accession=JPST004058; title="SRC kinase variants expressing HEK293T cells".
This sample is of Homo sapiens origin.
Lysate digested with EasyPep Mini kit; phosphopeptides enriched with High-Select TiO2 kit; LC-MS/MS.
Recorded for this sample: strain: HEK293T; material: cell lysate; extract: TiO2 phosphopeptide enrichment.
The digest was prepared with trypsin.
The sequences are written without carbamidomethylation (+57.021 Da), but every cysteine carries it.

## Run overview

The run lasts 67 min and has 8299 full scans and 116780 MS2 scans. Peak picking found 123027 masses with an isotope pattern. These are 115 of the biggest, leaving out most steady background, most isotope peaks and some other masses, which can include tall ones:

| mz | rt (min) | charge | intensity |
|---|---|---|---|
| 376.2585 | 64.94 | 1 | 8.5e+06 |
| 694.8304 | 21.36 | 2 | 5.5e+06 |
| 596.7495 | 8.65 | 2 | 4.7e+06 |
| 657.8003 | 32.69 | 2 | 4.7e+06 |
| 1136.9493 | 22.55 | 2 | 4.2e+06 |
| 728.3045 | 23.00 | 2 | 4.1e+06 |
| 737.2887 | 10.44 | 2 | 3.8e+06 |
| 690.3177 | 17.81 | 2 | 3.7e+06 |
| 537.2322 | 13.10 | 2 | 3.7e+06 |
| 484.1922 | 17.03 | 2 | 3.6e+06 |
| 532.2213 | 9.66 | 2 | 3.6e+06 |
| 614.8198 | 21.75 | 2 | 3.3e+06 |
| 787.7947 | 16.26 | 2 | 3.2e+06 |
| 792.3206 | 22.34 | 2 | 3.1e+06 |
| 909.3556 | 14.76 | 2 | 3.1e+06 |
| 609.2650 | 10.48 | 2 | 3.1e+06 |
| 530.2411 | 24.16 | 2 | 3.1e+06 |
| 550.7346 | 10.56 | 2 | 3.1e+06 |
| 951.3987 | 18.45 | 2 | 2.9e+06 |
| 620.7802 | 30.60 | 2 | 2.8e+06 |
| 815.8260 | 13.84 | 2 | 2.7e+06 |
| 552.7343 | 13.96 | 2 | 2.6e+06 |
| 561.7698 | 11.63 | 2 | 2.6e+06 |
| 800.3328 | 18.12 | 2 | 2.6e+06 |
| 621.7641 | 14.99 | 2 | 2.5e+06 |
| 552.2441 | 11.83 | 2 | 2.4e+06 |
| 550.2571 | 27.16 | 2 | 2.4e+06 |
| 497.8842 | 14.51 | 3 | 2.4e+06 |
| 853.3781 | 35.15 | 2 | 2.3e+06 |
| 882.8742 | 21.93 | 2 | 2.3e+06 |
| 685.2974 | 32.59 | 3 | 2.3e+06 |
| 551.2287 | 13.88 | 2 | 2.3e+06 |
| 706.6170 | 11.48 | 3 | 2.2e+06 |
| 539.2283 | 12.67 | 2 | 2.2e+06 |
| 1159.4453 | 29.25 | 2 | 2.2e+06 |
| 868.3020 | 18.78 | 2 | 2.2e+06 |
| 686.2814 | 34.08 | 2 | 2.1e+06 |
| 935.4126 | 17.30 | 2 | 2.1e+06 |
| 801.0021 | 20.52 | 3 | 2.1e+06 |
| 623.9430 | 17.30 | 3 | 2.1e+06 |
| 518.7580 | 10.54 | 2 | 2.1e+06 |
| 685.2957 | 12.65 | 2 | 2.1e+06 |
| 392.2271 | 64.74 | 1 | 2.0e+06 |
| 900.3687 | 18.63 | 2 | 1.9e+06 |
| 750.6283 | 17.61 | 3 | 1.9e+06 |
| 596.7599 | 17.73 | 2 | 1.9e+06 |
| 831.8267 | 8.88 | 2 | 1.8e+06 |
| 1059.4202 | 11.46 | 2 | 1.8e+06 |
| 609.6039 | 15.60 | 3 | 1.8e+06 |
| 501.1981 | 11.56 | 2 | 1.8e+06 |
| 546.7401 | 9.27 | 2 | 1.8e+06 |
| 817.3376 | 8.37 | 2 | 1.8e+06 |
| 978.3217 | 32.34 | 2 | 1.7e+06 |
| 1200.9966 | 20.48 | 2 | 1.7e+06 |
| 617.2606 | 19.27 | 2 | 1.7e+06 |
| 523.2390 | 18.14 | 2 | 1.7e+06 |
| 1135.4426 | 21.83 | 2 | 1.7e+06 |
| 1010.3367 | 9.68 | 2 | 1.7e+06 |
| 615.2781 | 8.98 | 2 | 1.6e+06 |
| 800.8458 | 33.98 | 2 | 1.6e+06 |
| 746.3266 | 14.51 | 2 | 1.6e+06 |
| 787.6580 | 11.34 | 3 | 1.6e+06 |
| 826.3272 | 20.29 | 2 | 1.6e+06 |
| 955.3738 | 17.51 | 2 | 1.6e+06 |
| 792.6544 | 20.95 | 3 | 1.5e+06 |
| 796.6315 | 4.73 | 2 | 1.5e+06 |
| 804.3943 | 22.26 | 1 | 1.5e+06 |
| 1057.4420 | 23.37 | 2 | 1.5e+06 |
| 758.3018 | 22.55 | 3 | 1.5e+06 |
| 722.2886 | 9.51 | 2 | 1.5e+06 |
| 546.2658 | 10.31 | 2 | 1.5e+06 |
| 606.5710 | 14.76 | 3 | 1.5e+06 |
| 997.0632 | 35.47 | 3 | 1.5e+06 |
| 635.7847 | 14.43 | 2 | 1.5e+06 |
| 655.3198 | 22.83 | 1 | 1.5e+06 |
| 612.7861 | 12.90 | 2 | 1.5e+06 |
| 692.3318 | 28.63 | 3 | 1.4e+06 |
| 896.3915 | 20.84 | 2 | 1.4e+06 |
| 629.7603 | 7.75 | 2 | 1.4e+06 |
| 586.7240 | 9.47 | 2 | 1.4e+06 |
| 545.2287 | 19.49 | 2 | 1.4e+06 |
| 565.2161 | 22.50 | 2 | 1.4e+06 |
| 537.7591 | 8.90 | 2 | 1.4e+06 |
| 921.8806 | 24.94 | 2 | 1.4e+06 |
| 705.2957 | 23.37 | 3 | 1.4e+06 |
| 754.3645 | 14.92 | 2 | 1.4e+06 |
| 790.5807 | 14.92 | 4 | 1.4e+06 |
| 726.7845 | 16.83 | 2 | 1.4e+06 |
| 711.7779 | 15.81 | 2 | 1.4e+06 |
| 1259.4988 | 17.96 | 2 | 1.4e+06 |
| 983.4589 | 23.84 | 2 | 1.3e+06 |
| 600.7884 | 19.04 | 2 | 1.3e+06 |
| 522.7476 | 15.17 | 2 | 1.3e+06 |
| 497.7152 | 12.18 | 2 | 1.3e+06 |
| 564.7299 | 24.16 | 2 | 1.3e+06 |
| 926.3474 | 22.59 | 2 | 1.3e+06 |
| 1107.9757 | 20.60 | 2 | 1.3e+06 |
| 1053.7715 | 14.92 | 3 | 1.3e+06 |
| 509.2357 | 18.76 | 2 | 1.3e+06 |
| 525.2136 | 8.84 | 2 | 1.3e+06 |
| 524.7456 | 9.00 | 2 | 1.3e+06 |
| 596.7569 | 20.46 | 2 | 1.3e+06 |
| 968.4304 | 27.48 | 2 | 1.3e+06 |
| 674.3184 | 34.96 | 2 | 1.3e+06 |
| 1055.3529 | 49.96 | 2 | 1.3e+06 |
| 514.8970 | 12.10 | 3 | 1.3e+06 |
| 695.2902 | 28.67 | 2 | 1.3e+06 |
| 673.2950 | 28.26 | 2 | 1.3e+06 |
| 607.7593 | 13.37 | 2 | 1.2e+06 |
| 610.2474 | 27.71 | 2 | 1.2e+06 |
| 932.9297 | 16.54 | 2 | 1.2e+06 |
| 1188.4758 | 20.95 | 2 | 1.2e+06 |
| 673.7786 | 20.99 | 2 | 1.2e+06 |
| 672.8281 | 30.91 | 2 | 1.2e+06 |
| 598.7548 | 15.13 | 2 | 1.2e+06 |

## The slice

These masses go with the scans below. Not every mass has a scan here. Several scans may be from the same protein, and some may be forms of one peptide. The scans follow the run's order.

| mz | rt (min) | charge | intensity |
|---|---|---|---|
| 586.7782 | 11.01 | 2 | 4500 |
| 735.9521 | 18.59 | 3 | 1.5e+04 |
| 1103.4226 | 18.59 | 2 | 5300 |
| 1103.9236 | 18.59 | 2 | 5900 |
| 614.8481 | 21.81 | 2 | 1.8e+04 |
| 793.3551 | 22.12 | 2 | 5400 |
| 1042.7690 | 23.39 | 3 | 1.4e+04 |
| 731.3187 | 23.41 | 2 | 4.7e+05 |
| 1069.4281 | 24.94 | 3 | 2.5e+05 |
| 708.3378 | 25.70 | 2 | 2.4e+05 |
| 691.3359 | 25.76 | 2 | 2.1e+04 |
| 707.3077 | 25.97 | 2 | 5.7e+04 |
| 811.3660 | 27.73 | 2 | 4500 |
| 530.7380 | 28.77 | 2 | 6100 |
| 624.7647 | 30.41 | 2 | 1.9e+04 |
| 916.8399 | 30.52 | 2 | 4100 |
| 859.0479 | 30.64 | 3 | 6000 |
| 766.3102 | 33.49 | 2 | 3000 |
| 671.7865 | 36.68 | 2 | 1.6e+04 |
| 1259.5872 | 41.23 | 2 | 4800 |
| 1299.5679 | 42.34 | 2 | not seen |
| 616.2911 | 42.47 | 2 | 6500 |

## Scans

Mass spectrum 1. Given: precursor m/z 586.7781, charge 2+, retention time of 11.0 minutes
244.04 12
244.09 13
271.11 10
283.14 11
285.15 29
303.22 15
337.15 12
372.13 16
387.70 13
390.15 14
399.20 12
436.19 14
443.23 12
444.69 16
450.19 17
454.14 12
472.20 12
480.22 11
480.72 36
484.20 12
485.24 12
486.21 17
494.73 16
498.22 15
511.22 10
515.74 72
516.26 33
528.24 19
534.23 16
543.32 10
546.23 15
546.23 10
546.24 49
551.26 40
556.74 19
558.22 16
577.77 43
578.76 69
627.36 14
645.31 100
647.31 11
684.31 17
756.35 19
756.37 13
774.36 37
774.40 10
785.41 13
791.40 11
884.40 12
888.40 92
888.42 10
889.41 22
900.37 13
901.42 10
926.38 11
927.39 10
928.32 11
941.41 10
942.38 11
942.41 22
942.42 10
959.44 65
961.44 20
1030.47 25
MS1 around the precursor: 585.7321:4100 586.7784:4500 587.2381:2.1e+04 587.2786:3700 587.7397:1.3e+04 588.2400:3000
Peak assignments: y3 546.24, y4 645.31, y5 774.36, y6 888.40, y7 959.44, y7^2+ 480.22, y8 1030.47, y8^2+ 515.74, y9^2+ 551.26, b4 285.15, b5 399.20, b6 528.24, y5-H2O 756.35, y6-NH3^2+ 436.19, y7-NH3 942.41, b6-NH3 511.22, prec-H2O^2+ 577.77, internal NE 244.09, internal Y(ph)K 372.13
Sequence: AAAANEVY(ph)KR
Estimated probability: 99%
Protein: Cytokine-like nuclear factor N-PAC (GLYR1, Q49A26)

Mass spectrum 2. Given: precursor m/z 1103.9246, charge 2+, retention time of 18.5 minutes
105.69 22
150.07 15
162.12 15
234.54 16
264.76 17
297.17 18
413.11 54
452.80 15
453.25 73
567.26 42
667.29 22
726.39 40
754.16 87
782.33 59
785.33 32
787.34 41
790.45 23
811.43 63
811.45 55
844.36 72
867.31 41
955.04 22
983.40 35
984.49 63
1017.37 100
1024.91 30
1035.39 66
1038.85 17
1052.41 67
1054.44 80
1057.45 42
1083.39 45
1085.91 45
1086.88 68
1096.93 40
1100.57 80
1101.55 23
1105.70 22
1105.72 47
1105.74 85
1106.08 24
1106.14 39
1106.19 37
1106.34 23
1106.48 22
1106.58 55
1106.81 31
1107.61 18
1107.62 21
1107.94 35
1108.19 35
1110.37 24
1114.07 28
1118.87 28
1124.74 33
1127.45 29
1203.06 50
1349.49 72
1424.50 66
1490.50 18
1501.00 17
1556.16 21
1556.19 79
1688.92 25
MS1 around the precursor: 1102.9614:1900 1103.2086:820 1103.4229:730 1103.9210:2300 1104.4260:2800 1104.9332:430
Peak assignments: y5 567.26, y9 1052.41, y15 1424.50, b6 667.29, b7 782.33, b10 983.40, y14-H2O 1349.49, prec-H3PO4^2+ 1054.44
Sequence: HQGGWTDGGSGGGGGY(ph)QDGGYR as its M+1 isotope
Estimated probability: 25%
Could also be: HQGGWTDGGSGGGGGYQDGGY(ph)R as its M+1 isotope 15%
Too few site-determining ions to place the modification firmly.
Protein: Protein FAM98A (FAM98A, Q8NCA5), if the peptide is right

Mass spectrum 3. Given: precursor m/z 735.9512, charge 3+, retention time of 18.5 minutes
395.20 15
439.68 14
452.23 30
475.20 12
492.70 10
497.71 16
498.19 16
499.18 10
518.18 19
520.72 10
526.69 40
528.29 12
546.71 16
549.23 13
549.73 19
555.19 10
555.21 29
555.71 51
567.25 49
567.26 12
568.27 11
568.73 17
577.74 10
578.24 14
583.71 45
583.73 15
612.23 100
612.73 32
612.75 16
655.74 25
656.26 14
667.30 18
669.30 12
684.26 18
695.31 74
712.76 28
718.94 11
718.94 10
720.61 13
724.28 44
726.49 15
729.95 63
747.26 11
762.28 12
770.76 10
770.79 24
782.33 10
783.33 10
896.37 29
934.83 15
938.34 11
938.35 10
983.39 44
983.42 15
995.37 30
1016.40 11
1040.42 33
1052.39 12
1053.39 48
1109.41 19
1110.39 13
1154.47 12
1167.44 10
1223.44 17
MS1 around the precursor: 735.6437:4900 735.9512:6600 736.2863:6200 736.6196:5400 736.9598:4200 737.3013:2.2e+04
Peak assignments: y3 395.20, y4 452.23, y5 567.25, y6 695.31, y7 938.34, y8 995.37, y8^2+ 498.19, y9 1052.39, y9^2+ 526.69, y10 1109.41, y10^2+ 555.21, y11^2+ 583.71, y12 1223.44, y12^2+ 612.23, y13^2+ 655.74, y14^2+ 684.26, y15^2+ 712.76, b6 667.30, b7 782.33, b9 896.37, b10 983.39, b11 1040.42, b11^2+ 520.72, b12^2+ 549.23, b13 1154.47, b13^2+ 577.74, b20^2+ 934.83, y9-NH3^2+ 518.18, b9-H2O^2+ 439.68, b13-H2O^2+ 568.73, b16-H2O^2+ 747.26, prec-H2O^3+ 729.95
Sequence: HQGGWTDGGSGGGGGY(ph)QDGGYR
Estimated probability: 99%
Protein: Protein FAM98A (FAM98A, Q8NCA5)

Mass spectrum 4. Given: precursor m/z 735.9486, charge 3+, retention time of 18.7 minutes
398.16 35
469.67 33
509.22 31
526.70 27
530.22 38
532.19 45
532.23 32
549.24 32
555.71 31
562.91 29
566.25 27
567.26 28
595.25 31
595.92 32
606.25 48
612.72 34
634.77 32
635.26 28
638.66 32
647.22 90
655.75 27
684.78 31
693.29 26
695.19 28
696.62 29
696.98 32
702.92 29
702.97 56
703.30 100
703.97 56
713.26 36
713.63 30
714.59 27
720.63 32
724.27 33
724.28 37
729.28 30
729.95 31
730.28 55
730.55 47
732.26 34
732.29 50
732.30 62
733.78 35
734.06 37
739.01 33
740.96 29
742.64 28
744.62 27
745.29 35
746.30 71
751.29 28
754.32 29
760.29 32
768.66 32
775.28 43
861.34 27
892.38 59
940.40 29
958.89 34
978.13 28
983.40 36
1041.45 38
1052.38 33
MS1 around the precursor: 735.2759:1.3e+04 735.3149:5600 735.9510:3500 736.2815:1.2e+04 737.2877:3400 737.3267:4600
Same precursor as scan 3 and at about the same time. A modification may sit on another residue here, which would move the fragments between the two sites. The peaks in common include that scan's b10, y9, y9^2+ and y13^2+.
Peak assignments: y4 532.19, y5 647.22, y6 775.28, y7^2+ 469.67, y9 1052.38, y9^2+ 526.70, y13^2+ 655.75, b5 566.25, b10 983.40, b14^2+ 606.25, prec-H3PO4^3+ 703.30, prec-H2O^3+ 729.95, prec-NH3^3+ 730.28
Sequence: HQGGWTDGGSGGGGGYQDGGY(ph)R
Estimated probability: 90%
Protein: Protein FAM98A (FAM98A, Q8NCA5)

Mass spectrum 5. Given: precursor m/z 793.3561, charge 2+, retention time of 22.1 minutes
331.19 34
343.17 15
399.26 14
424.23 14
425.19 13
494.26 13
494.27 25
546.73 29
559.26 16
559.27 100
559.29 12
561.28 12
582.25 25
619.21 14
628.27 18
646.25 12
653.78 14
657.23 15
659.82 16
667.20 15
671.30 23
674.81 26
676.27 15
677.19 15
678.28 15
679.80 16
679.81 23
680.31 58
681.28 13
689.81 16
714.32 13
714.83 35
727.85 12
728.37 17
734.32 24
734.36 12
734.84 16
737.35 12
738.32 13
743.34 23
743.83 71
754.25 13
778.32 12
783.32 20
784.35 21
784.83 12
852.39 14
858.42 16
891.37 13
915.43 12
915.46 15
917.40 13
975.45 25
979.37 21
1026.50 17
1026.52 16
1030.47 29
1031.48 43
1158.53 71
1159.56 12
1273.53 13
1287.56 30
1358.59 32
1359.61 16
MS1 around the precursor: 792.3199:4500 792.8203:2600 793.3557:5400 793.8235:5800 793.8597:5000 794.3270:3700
Peak assignments: -
Sequence: no peptide assigned

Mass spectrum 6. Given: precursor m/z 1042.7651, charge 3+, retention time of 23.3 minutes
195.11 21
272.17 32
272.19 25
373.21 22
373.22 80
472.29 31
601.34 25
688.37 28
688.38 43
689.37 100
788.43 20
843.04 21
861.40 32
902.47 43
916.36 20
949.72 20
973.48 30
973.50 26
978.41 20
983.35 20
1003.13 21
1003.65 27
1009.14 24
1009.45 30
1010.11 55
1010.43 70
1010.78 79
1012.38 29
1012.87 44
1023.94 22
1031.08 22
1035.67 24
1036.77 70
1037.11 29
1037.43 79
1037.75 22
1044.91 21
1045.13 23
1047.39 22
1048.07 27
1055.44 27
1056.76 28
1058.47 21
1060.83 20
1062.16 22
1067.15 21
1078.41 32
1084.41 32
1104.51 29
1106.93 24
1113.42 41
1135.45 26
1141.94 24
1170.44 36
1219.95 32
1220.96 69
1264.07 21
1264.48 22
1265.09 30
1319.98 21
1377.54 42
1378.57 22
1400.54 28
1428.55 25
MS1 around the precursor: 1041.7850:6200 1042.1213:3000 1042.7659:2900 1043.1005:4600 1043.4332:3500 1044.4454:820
Peak assignments: y2 272.17, y3 373.22, y4 472.29, y5 601.34, y6 688.37, y8 902.47, y9 973.50, b20^2+ 1012.87, b23^2+ 1170.44, b24^2+ 1219.95, b27^2+ 1377.54, b10-H2O 1010.43, b12-H3PO4 1104.51, prec-H3PO4^3+ 1010.11, prec-H2O^3+ 1036.77
Sequence: KVTS(ph)PSSSSSSSSSDSESDDEADVSEVTPR
Estimated probability: 35%
Could also be: KVTSPS(ph)SSSSSSSSDSESDDEADVSEVTPR 10%; KVTSPSS(ph)SSSSSSSDSESDDEADVSEVTPR 5%; KVTSPSSS(ph)SSSSSSDSESDDEADVSEVTPR 5%
Too few site-determining ions to place the modification firmly.
Protein: Isoform 2 of NADH dehydrogenase [ubiquinone] flavoprotein 3, mitochondrial (NDUFV3, P56181-2), if the peptide is right

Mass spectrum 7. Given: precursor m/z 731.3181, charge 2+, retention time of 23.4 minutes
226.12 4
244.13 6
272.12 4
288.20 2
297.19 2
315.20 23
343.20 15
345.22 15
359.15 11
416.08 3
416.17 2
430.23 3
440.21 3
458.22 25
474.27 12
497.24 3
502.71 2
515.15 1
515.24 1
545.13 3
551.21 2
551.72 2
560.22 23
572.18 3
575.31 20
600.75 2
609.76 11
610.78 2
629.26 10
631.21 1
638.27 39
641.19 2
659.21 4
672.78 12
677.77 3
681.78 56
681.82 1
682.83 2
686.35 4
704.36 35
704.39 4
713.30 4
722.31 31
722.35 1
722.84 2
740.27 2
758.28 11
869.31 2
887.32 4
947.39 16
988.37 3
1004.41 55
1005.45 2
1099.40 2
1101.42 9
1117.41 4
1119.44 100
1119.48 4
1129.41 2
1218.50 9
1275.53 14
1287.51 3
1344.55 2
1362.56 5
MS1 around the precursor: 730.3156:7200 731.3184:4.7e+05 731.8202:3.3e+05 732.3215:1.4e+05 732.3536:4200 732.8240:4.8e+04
Peak assignments: y2 288.20, y3 345.22, y4 474.27, y5 575.31, y6 704.36, y7 947.39, y8 1004.41, y8^2+ 502.71, y9 1119.44, y9^2+ 560.22, y10 1218.50, y10^2+ 609.76, y11 1275.53, y11^2+ 638.27, y12 1362.56, y12^2+ 681.78, b3 244.13, b4 343.20, b5 458.22, b6 515.24, b7 758.28, b8 887.32, b9 988.37, b10 1117.41, b12 1287.51, y6-H2O 686.35, y9-H2O 1101.42, y9-H2O^2+ 551.21, y10-H2O^2+ 600.75, y11-H2O^2+ 629.26, y12-H2O 1344.55, y12-H2O^2+ 672.78, b3-H2O 226.12, b5-H2O 440.21, b6-H2O 497.24, b7-H2O 740.27, b8-H2O 869.31, b10-H2O 1099.40, a4 315.20, a5 430.23, prec-H2O^2+ 722.31, internal SGVD 359.15, internal VDGY(ph) 515.15, internal DGY(ph)E 545.13
Sequence: VSGVDGY(ph)ETEGIR
Estimated probability: 99%
Protein: DNA replication licensing factor MCM6 (MCM6, Q14566)

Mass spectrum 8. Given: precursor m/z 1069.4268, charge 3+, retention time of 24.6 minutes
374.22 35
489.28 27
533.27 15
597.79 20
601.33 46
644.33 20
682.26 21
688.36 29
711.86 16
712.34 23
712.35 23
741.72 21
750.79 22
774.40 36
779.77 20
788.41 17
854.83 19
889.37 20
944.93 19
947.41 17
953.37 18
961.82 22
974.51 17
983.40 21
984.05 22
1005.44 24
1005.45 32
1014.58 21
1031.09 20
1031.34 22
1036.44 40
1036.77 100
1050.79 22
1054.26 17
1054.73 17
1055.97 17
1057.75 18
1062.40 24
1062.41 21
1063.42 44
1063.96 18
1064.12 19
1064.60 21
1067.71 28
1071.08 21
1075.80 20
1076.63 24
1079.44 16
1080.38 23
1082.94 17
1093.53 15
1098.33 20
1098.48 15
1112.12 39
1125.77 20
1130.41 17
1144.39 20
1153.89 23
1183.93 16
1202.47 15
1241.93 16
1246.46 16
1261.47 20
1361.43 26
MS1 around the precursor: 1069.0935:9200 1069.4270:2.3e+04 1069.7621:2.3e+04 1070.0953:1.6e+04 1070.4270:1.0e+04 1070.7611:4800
Peak assignments: -
Sequence: unknown

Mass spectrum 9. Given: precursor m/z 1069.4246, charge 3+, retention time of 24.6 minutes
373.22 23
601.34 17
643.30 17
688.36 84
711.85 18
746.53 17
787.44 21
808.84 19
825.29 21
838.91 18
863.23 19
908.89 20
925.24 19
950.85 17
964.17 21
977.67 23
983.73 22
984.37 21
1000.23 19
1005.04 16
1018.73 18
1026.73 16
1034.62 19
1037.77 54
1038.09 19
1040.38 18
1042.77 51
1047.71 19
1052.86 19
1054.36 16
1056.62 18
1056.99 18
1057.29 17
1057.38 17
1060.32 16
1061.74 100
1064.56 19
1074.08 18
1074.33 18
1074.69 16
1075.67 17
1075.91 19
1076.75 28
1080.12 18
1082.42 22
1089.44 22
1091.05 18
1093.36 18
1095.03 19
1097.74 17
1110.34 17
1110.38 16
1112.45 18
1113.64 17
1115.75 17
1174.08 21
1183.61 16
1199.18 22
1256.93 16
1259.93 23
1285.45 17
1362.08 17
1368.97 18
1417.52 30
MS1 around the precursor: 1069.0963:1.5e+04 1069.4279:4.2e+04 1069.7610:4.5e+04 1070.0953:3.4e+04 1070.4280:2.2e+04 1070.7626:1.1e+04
Peak assignments: -
Sequence: none found

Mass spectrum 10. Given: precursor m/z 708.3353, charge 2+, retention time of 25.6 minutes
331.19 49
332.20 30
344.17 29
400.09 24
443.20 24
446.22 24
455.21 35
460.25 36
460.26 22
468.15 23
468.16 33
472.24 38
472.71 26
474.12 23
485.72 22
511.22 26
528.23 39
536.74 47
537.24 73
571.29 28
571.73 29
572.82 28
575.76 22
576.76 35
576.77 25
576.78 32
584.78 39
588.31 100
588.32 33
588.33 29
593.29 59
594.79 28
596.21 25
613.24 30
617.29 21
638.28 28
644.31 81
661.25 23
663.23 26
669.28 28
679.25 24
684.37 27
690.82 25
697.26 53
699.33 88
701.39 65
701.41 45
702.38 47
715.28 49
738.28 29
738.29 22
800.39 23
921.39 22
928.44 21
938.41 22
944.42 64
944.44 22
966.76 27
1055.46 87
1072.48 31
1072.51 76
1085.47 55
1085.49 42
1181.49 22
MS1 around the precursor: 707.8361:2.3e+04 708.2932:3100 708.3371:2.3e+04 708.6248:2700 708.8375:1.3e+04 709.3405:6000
Peak assignments: y4 460.25, y5 588.31, y6 701.39, y7 944.42, y7^2+ 472.71, y8 1072.48, y8^2+ 536.74, y9^2+ 593.29, b3 344.17, b4 472.24, y5-NH3 571.29, y6-NH3 684.37, y8-NH3 1055.46, y8-NH3^2+ 528.23, y9-NH3^2+ 584.78, b4-NH3 455.21, b5-H2O 697.26, b7-H2O 938.41, b9-NH3 1181.49, prec-H2O^2+ 699.33, internal QY(ph)LQ 613.24
Sequence: ETLQY(ph)LQQNAK
Estimated probability: 99%
Protein: Gamma-tubulin complex component 2 (TUBGCP2, Q9BSJ2)

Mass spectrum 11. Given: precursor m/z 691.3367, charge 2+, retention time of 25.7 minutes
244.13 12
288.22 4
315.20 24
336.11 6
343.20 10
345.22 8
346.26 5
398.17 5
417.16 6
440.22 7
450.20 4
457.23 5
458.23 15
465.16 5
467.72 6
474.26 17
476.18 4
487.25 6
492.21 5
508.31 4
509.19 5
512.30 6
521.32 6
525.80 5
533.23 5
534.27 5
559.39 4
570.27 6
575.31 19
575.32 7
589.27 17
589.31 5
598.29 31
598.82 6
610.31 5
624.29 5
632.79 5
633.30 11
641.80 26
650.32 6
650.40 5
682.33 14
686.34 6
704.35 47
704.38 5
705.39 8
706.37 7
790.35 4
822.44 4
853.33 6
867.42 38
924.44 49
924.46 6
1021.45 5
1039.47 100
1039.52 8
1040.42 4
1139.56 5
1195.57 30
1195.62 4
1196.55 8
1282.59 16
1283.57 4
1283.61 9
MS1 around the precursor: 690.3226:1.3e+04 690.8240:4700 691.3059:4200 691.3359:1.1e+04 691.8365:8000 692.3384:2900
Relative to scan 7, the neutral mass is about 79.96 Da lighter. Shared peaks include that scan's b3, b4, b5, y3, y4, y5 and y6. Moved by the same mass, divided by the ion's charge: that scan's y7 to 867.42, y8 to 924.44, y9 to 1039.47, y11 to 1195.57, y11^2+ to 598.29.
Peak assignments: y3 345.22, y4 474.26, y5 575.31, y6 704.35, y7 867.42, y8 924.44, y9 1039.47, y11 1195.57, y11^2+ 598.29, y12 1282.59, y12^2+ 641.80, b3 244.13, b4 343.20, b5 458.23, y4-NH3 457.23, y6-H2O 686.34, y9-H2O 1021.45, y11-H2O^2+ 589.27, y12-H2O^2+ 632.79, y12-NH3^2+ 633.30, b5-H2O 440.22, a4 315.20, prec-H2O^2+ 682.33, internal ETEG 417.16, internal DGYE 465.16
Sequence: VSGVDGYETEGIR
Estimated probability: 99%
Protein: DNA replication licensing factor MCM6 (MCM6, Q14566)

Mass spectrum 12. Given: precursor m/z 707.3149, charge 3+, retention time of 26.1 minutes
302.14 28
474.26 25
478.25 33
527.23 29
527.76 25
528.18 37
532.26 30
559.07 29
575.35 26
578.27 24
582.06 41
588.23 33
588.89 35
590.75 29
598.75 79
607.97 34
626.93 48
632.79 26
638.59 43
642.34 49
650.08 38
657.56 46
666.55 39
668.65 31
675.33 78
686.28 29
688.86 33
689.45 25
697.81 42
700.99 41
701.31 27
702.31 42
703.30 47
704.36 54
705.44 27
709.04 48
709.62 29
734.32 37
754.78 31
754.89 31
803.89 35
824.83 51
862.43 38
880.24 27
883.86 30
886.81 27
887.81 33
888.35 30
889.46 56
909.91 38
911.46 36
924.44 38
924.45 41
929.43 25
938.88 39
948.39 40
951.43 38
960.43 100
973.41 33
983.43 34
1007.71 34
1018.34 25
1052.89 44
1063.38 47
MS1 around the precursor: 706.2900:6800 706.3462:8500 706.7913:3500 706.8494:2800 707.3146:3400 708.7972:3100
Relative to scan 11, the neutral mass is about 738.26 Da heavier. The peaks in common include scan 11's y4, y6 and y8.
Peak assignments: y4 474.26, y6 704.36, y8 924.44, y16^2+ 909.91, y17^2+ 960.43, b3 302.14, b11^2+ 598.75, b16^2+ 888.35, b18^2+ 973.41, y12-H3PO4^2+ 632.79, y15-H3PO4^2+ 803.89, y17-H3PO4^2+ 911.46, y17-H2O^2+ 951.43, b12-H3PO4^2+ 578.27, prec-H2O^3+ 701.31
Sequence: AETNSRVS(ph)GVDGYETEGIR
Estimated probability: 80%
Could also be: AETNS(ph)RVSGVDGYETEGIR 15%
Too few site-determining ions to place the modification firmly.
Protein: DNA replication licensing factor MCM6 (MCM6, Q14566)

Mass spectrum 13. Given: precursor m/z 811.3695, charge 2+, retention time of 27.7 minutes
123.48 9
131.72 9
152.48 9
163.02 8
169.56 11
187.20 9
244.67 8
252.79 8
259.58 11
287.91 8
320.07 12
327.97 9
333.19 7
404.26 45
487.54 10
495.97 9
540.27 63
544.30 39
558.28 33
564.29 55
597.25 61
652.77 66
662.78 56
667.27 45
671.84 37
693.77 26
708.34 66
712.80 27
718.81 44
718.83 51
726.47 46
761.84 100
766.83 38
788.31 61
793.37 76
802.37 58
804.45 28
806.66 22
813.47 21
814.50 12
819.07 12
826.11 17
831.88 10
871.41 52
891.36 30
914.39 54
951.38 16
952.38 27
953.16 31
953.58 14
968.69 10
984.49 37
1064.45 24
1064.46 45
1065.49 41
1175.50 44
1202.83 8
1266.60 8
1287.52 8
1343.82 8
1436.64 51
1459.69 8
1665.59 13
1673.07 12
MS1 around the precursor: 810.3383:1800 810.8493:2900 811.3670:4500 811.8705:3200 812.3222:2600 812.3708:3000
Peak assignments: y3 404.26, y4 564.29, y6 708.34, y7 951.38, y8 1064.46, y9^2+ 597.25, y12^2+ 761.84, b5 558.28, b7 914.39, y9-H2O 1175.50, y10-H2O^2+ 652.77, b5-H2O 540.27, prec-H2O^2+ 802.37
Sequence: VSLEEIY(ph)SGCTKR
Estimated probability: 95%
Protein: DnaJ homolog subfamily B member 4 (DNAJB4, Q9UDY4)

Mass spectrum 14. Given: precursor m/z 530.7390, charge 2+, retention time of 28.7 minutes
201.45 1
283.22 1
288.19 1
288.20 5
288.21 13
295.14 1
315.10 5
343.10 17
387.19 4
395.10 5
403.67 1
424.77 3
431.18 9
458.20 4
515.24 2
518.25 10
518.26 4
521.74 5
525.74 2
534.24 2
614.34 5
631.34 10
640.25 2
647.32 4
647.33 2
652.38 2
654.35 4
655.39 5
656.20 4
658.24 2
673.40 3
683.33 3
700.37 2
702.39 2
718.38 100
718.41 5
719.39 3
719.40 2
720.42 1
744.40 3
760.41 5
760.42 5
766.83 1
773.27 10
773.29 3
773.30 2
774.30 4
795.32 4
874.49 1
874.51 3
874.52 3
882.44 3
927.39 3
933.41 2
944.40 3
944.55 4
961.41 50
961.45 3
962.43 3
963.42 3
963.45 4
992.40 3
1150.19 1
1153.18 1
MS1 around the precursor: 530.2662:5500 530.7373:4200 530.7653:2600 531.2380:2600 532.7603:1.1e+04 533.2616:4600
Peak assignments: y2 288.21, y4 518.25, y5 631.34, y6 718.38, y7 961.41, b2 343.10, b5 658.24, b6 773.27, y6-H2O 700.37, b5-H2O 640.25, a2 315.10, prec-H2O^2+ 521.74
Sequence: VY(ph)SLDDIR
Estimated probability: 99%
Protein: DNA replication licensing factor MCM6 (MCM6, Q14566)

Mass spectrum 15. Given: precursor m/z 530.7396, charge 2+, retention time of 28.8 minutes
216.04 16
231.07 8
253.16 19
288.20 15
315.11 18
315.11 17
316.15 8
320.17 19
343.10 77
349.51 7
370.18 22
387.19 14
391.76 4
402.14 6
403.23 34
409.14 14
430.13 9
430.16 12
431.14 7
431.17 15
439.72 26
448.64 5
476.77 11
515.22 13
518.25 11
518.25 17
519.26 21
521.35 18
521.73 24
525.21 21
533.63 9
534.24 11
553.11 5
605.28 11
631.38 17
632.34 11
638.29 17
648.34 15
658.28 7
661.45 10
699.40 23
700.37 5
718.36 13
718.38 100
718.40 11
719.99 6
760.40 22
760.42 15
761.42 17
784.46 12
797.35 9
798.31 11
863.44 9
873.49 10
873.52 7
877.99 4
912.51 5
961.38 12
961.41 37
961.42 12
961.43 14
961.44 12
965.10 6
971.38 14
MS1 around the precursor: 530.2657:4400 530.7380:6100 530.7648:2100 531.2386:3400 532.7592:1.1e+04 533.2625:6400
The same precursor as scan 14 and at about the same time. The peaks in common include that scan's b2, y2, y4, y6 and y7.
Peak assignments: y2 288.20, y3 403.23, y4 518.25, y6 718.38, y7 961.41, b2 343.10, b3 430.13, y6-H2O 700.37, b4-H2O 525.21, a2 315.11, a3 402.14, prec-H2O^2+ 521.73, internal SLD 316.15
Sequence: VY(ph)SLDDIR
Estimated probability: 99%
Protein: DNA replication licensing factor MCM6 (MCM6, Q14566)

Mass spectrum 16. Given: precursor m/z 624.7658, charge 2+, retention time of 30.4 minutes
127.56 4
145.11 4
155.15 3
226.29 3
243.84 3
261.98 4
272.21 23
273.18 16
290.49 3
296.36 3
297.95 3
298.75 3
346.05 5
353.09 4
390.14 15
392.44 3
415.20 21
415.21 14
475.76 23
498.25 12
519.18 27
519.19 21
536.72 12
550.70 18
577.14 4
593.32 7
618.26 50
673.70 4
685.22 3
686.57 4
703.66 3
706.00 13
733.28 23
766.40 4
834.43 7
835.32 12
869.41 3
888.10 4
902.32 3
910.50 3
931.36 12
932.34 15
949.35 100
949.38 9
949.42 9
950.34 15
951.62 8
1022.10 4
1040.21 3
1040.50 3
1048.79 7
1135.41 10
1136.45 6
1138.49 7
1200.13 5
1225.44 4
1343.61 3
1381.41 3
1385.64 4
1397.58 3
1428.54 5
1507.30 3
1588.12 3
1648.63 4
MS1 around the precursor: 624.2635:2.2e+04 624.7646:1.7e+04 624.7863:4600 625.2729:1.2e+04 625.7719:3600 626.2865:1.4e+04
Peak assignments: y2 390.14, y3 519.19, y4 618.26, y5 733.28, y7 949.35, b3 415.20, y7-H2O 931.36, y7-NH3 932.34
Sequence: LWDTDVEY(ph)K
Estimated probability: 99%
Protein: Transducin beta-like protein 2 (TBL2, Q9Y4P3)

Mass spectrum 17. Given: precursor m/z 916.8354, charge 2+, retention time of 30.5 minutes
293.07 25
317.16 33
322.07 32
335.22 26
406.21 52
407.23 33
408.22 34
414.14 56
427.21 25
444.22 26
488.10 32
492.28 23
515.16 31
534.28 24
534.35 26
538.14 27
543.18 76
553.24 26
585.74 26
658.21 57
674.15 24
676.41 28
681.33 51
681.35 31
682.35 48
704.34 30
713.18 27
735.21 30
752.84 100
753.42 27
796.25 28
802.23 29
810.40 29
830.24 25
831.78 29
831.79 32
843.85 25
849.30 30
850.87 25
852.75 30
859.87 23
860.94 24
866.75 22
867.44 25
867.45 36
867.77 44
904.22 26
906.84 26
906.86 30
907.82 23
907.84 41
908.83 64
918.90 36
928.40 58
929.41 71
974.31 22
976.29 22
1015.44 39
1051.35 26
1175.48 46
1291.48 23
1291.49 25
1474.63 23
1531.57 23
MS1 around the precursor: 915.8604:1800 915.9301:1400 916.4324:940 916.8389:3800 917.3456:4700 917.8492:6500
Peak assignments: y4 406.21, y6 681.33, y8 928.40, y9 1015.44, y10 1175.48, y13^2+ 831.78, b3 414.14, b4 543.18, b5 658.21, y3-H2O 317.16, b8-H2O 974.31, prec-H2O^2+ 907.84, internal Y(ph)ED 488.10
Sequence: GLY(ph)EDCSSCFQAMGK
Estimated probability: 99%
Protein: Cytokine-like nuclear factor N-PAC (GLYR1, Q49A26)

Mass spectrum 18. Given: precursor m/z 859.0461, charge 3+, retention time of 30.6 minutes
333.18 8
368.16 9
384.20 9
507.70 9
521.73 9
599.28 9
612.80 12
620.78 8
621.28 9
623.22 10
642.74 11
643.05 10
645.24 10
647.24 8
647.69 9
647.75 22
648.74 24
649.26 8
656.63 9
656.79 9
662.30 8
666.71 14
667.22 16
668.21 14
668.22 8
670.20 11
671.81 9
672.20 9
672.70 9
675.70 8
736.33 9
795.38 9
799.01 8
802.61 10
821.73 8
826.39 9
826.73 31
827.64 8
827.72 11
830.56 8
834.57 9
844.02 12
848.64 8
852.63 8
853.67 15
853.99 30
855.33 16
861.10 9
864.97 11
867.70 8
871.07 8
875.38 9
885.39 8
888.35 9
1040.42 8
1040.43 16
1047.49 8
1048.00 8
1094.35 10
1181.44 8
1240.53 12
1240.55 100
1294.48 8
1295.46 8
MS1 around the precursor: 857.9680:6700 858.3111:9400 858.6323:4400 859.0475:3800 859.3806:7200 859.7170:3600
Peak assignments: y6 662.30, y19^2+ 1047.49, b6^2+ 368.16, b13^2+ 671.81, b4-H3PO4 384.20, prec-H3PO4^3+ 826.39
Sequence: RGTS(ph)PRPPEGGLGY(ph)SQLGDDDLK
Estimated probability: 40%
Could also be: RGTS(ph)PRPPEGGLGYS(ph)QLGDDDLK 10%
Too few site-determining ions to place the modification firmly.
Protein: Cyclin-dependent kinase 11A (CDK11A, Q9UQ88) (or a close relative), if the peptide is right

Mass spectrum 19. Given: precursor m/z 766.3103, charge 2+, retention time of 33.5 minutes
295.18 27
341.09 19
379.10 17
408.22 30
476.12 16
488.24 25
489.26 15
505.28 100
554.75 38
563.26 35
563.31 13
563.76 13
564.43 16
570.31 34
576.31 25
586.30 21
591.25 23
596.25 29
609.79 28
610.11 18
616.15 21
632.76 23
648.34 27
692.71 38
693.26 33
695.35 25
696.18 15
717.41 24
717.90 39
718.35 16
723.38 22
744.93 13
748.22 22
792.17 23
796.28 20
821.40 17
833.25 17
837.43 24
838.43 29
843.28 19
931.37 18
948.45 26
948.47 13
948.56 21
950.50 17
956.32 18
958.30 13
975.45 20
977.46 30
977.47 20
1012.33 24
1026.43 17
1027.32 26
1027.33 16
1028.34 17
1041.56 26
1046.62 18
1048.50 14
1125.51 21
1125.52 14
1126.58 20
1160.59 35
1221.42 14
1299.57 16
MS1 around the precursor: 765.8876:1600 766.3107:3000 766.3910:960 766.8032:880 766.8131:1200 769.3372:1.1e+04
Peak assignments: y3 408.22, y4 505.28, y5 576.31, y6 723.38, y7 837.43, y9 1125.51, y9^2+ 563.26, b7 1027.33, y8-NH3 948.45, y9-NH3^2+ 554.75, b9-NH3 1221.42, a2 379.10
Sequence: YY(ph)CQNFAPNFK
Estimated probability: 80%
Could also be: Y(ph)YCQNFAPNFK 20%
Too few site-determining ions to place the modification firmly.
Protein: Nucleus accumbens-associated protein 1 (NACC1, Q96RE7)

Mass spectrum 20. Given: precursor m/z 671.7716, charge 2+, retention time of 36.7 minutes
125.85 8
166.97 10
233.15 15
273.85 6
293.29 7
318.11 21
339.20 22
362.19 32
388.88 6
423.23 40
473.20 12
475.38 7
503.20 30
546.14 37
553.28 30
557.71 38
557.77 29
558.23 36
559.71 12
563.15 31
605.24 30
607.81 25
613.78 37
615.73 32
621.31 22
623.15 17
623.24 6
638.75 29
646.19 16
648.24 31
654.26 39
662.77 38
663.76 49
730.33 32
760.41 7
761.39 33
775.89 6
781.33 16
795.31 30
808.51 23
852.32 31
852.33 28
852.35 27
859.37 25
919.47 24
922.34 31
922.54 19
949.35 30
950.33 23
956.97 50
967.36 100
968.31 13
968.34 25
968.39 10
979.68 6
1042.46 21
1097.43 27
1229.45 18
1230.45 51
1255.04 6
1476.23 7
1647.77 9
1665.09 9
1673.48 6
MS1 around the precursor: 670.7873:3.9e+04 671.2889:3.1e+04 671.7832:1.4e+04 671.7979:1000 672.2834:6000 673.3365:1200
Peak assignments: -
Sequence: no confident match

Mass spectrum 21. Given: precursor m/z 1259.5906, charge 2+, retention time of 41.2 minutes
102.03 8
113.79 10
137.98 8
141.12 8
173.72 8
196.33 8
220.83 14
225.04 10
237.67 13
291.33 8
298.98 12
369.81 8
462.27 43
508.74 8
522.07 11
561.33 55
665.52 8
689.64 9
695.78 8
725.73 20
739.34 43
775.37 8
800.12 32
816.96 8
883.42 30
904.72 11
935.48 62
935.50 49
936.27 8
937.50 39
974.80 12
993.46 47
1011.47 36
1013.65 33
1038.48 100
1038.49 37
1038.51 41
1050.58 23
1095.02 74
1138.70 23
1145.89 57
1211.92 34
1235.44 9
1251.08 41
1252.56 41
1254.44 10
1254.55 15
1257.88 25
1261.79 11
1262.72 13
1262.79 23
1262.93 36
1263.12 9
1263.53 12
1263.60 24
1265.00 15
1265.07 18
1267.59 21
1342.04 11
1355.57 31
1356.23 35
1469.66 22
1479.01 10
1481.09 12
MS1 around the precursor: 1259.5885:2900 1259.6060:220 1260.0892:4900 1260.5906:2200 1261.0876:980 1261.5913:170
Peak assignments: y4 462.27, y5 561.33, y8 935.50, y20^2+ 1095.02, b8 883.42, b9 1011.47, b13 1355.57, b9-H2O 993.46, prec-NH3^2+ 1251.08
Sequence: TDLNPDNLQGGDDLDPNYVLSSR
Estimated probability: 90%
Protein: Creatine kinase B-type (CKB, P12277)

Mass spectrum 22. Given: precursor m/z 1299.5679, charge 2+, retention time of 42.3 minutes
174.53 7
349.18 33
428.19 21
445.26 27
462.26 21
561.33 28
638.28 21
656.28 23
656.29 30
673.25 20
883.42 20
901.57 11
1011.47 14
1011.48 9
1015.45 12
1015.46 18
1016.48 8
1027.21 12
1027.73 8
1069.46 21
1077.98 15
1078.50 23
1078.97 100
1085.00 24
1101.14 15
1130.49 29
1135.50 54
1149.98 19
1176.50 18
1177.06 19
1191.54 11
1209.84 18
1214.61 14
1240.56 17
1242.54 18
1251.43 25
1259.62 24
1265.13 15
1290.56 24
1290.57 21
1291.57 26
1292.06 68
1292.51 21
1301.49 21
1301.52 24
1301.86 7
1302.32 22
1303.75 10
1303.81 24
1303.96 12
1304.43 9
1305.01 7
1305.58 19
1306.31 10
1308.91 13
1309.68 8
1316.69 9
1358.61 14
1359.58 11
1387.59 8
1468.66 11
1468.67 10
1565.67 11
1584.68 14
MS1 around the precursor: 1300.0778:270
Against scan 21, the neutral mass is about 79.95 Da heavier. The peaks in common include scan 21's b8, b9 and y5. Moved by the same mass: that scan's y8 to 1015.46.
Peak assignments: y3 349.18, y5 561.33, y8 1015.46, y9 1130.49, y11 1358.61, y19^2+ 1077.98, y21^2+ 1191.54, b6 656.29, b8 883.42, b9 1011.48, b12 1240.56, b14 1468.66, y19-NH3^2+ 1069.46, b6-H2O 638.28, b15-H2O 1565.67, prec-H2O^2+ 1290.57
Sequence: TDLNPDNLQGGDDLDPNY(ph)VLSSR
Estimated probability: 90%
Protein: Creatine kinase B-type (CKB, P12277)

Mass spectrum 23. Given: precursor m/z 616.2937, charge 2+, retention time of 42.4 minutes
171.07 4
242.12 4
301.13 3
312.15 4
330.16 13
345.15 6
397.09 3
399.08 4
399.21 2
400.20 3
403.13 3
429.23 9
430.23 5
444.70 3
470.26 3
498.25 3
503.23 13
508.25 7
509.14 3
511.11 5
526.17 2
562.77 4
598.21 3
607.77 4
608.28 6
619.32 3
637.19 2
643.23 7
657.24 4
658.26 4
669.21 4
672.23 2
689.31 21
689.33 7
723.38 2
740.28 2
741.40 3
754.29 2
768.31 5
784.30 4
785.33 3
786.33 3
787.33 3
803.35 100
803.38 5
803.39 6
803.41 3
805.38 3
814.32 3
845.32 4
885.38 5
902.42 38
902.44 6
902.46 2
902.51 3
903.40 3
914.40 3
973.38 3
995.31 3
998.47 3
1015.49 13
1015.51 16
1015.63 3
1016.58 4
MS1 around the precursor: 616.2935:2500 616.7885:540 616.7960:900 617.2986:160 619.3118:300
Peak assignments: y3 503.23, y4 689.31, y4^2+ 345.15, y5 803.35, y6 902.42, y7 1015.51, y7^2+ 508.25, b3 330.16, b4 429.23, y5-NH3 786.33, y6-NH3 885.38, y7-NH3 998.47, b3-H2O 312.15, prec-NH3^2+ 607.77, internal NW 301.13, internal VNW 400.20, internal VNWY(ph) 643.23
Sequence: SELVNWY(ph)LK
Estimated probability: 99%
Protein: DNA replication licensing factor MCM6 (MCM6, Q14566)

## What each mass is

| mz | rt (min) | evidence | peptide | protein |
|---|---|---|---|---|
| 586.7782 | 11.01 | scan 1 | AAAANEVY(ph)KR | GLYR1 |
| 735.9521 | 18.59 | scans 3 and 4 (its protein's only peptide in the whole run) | HQGGWTDGGSGGGGGY(ph)QDGGYR | FAM98A (rests on one peptide) |
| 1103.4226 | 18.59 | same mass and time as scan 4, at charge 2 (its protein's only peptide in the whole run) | HQGGWTDGGSGGGGGYQDGGY(ph)R | FAM98A (rests on one peptide) |
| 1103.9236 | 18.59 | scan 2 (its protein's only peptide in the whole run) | HQGGWTDGGSGGGGGY(ph)QDGGYR as its M+1 isotope (only a guess) | FAM98A, if the peptide is right (rests on one peptide) |
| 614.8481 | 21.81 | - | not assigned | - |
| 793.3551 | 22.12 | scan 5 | not assigned | - |
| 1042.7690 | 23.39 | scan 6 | KVTS(ph)PSSSSSSSSSDSESDDEADVSEVTPR (only a guess) | NDUFV3, if the peptide is right |
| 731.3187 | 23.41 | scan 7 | VSGVDGY(ph)ETEGIR | MCM6 |
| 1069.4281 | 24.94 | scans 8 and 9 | not assigned | - |
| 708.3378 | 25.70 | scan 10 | ETLQY(ph)LQQNAK | TUBGCP2 |
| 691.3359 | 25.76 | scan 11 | VSGVDGYETEGIR | MCM6 |
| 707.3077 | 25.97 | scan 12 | AETNSRVS(ph)GVDGYETEGIR (site uncertain) | MCM6 |
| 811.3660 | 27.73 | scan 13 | VSLEEIY(ph)SGCTKR | DNAJB4 |
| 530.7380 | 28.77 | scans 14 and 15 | VY(ph)SLDDIR | MCM6 |
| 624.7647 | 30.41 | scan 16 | LWDTDVEY(ph)K | TBL2 |
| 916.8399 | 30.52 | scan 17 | GLY(ph)EDCSSCFQAMGK | GLYR1 |
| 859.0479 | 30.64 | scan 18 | RGTS(ph)PRPPEGGLGY(ph)SQLGDDDLK (only a guess) | CDK11A (or a close relative), if the peptide is right |
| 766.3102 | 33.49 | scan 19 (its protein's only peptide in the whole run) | YY(ph)CQNFAPNFK (site uncertain) | NACC1 (rests on one peptide) |
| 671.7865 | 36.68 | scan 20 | not assigned | - |
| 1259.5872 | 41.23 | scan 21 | TDLNPDNLQGGDDLDPNYVLSSR | CKB |
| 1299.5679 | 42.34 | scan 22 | TDLNPDNLQGGDDLDPNY(ph)VLSSR | CKB |
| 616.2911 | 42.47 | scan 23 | SELVNWY(ph)LK | MCM6 |

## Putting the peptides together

- Scans 1 and 17: 2 peptides of Cytokine-like nuclear factor N-PAC (GLYR1, Q49A26). These scans cover residues 408-422 and 524-533 of its 553 residues.
- Scans 7, 11, 12, 14, 15 and 23: 4 peptides of DNA replication licensing factor MCM6 (MCM6, Q14566). These scans cover residues 264-282, 566-573 and 746-754 of its 821 residues.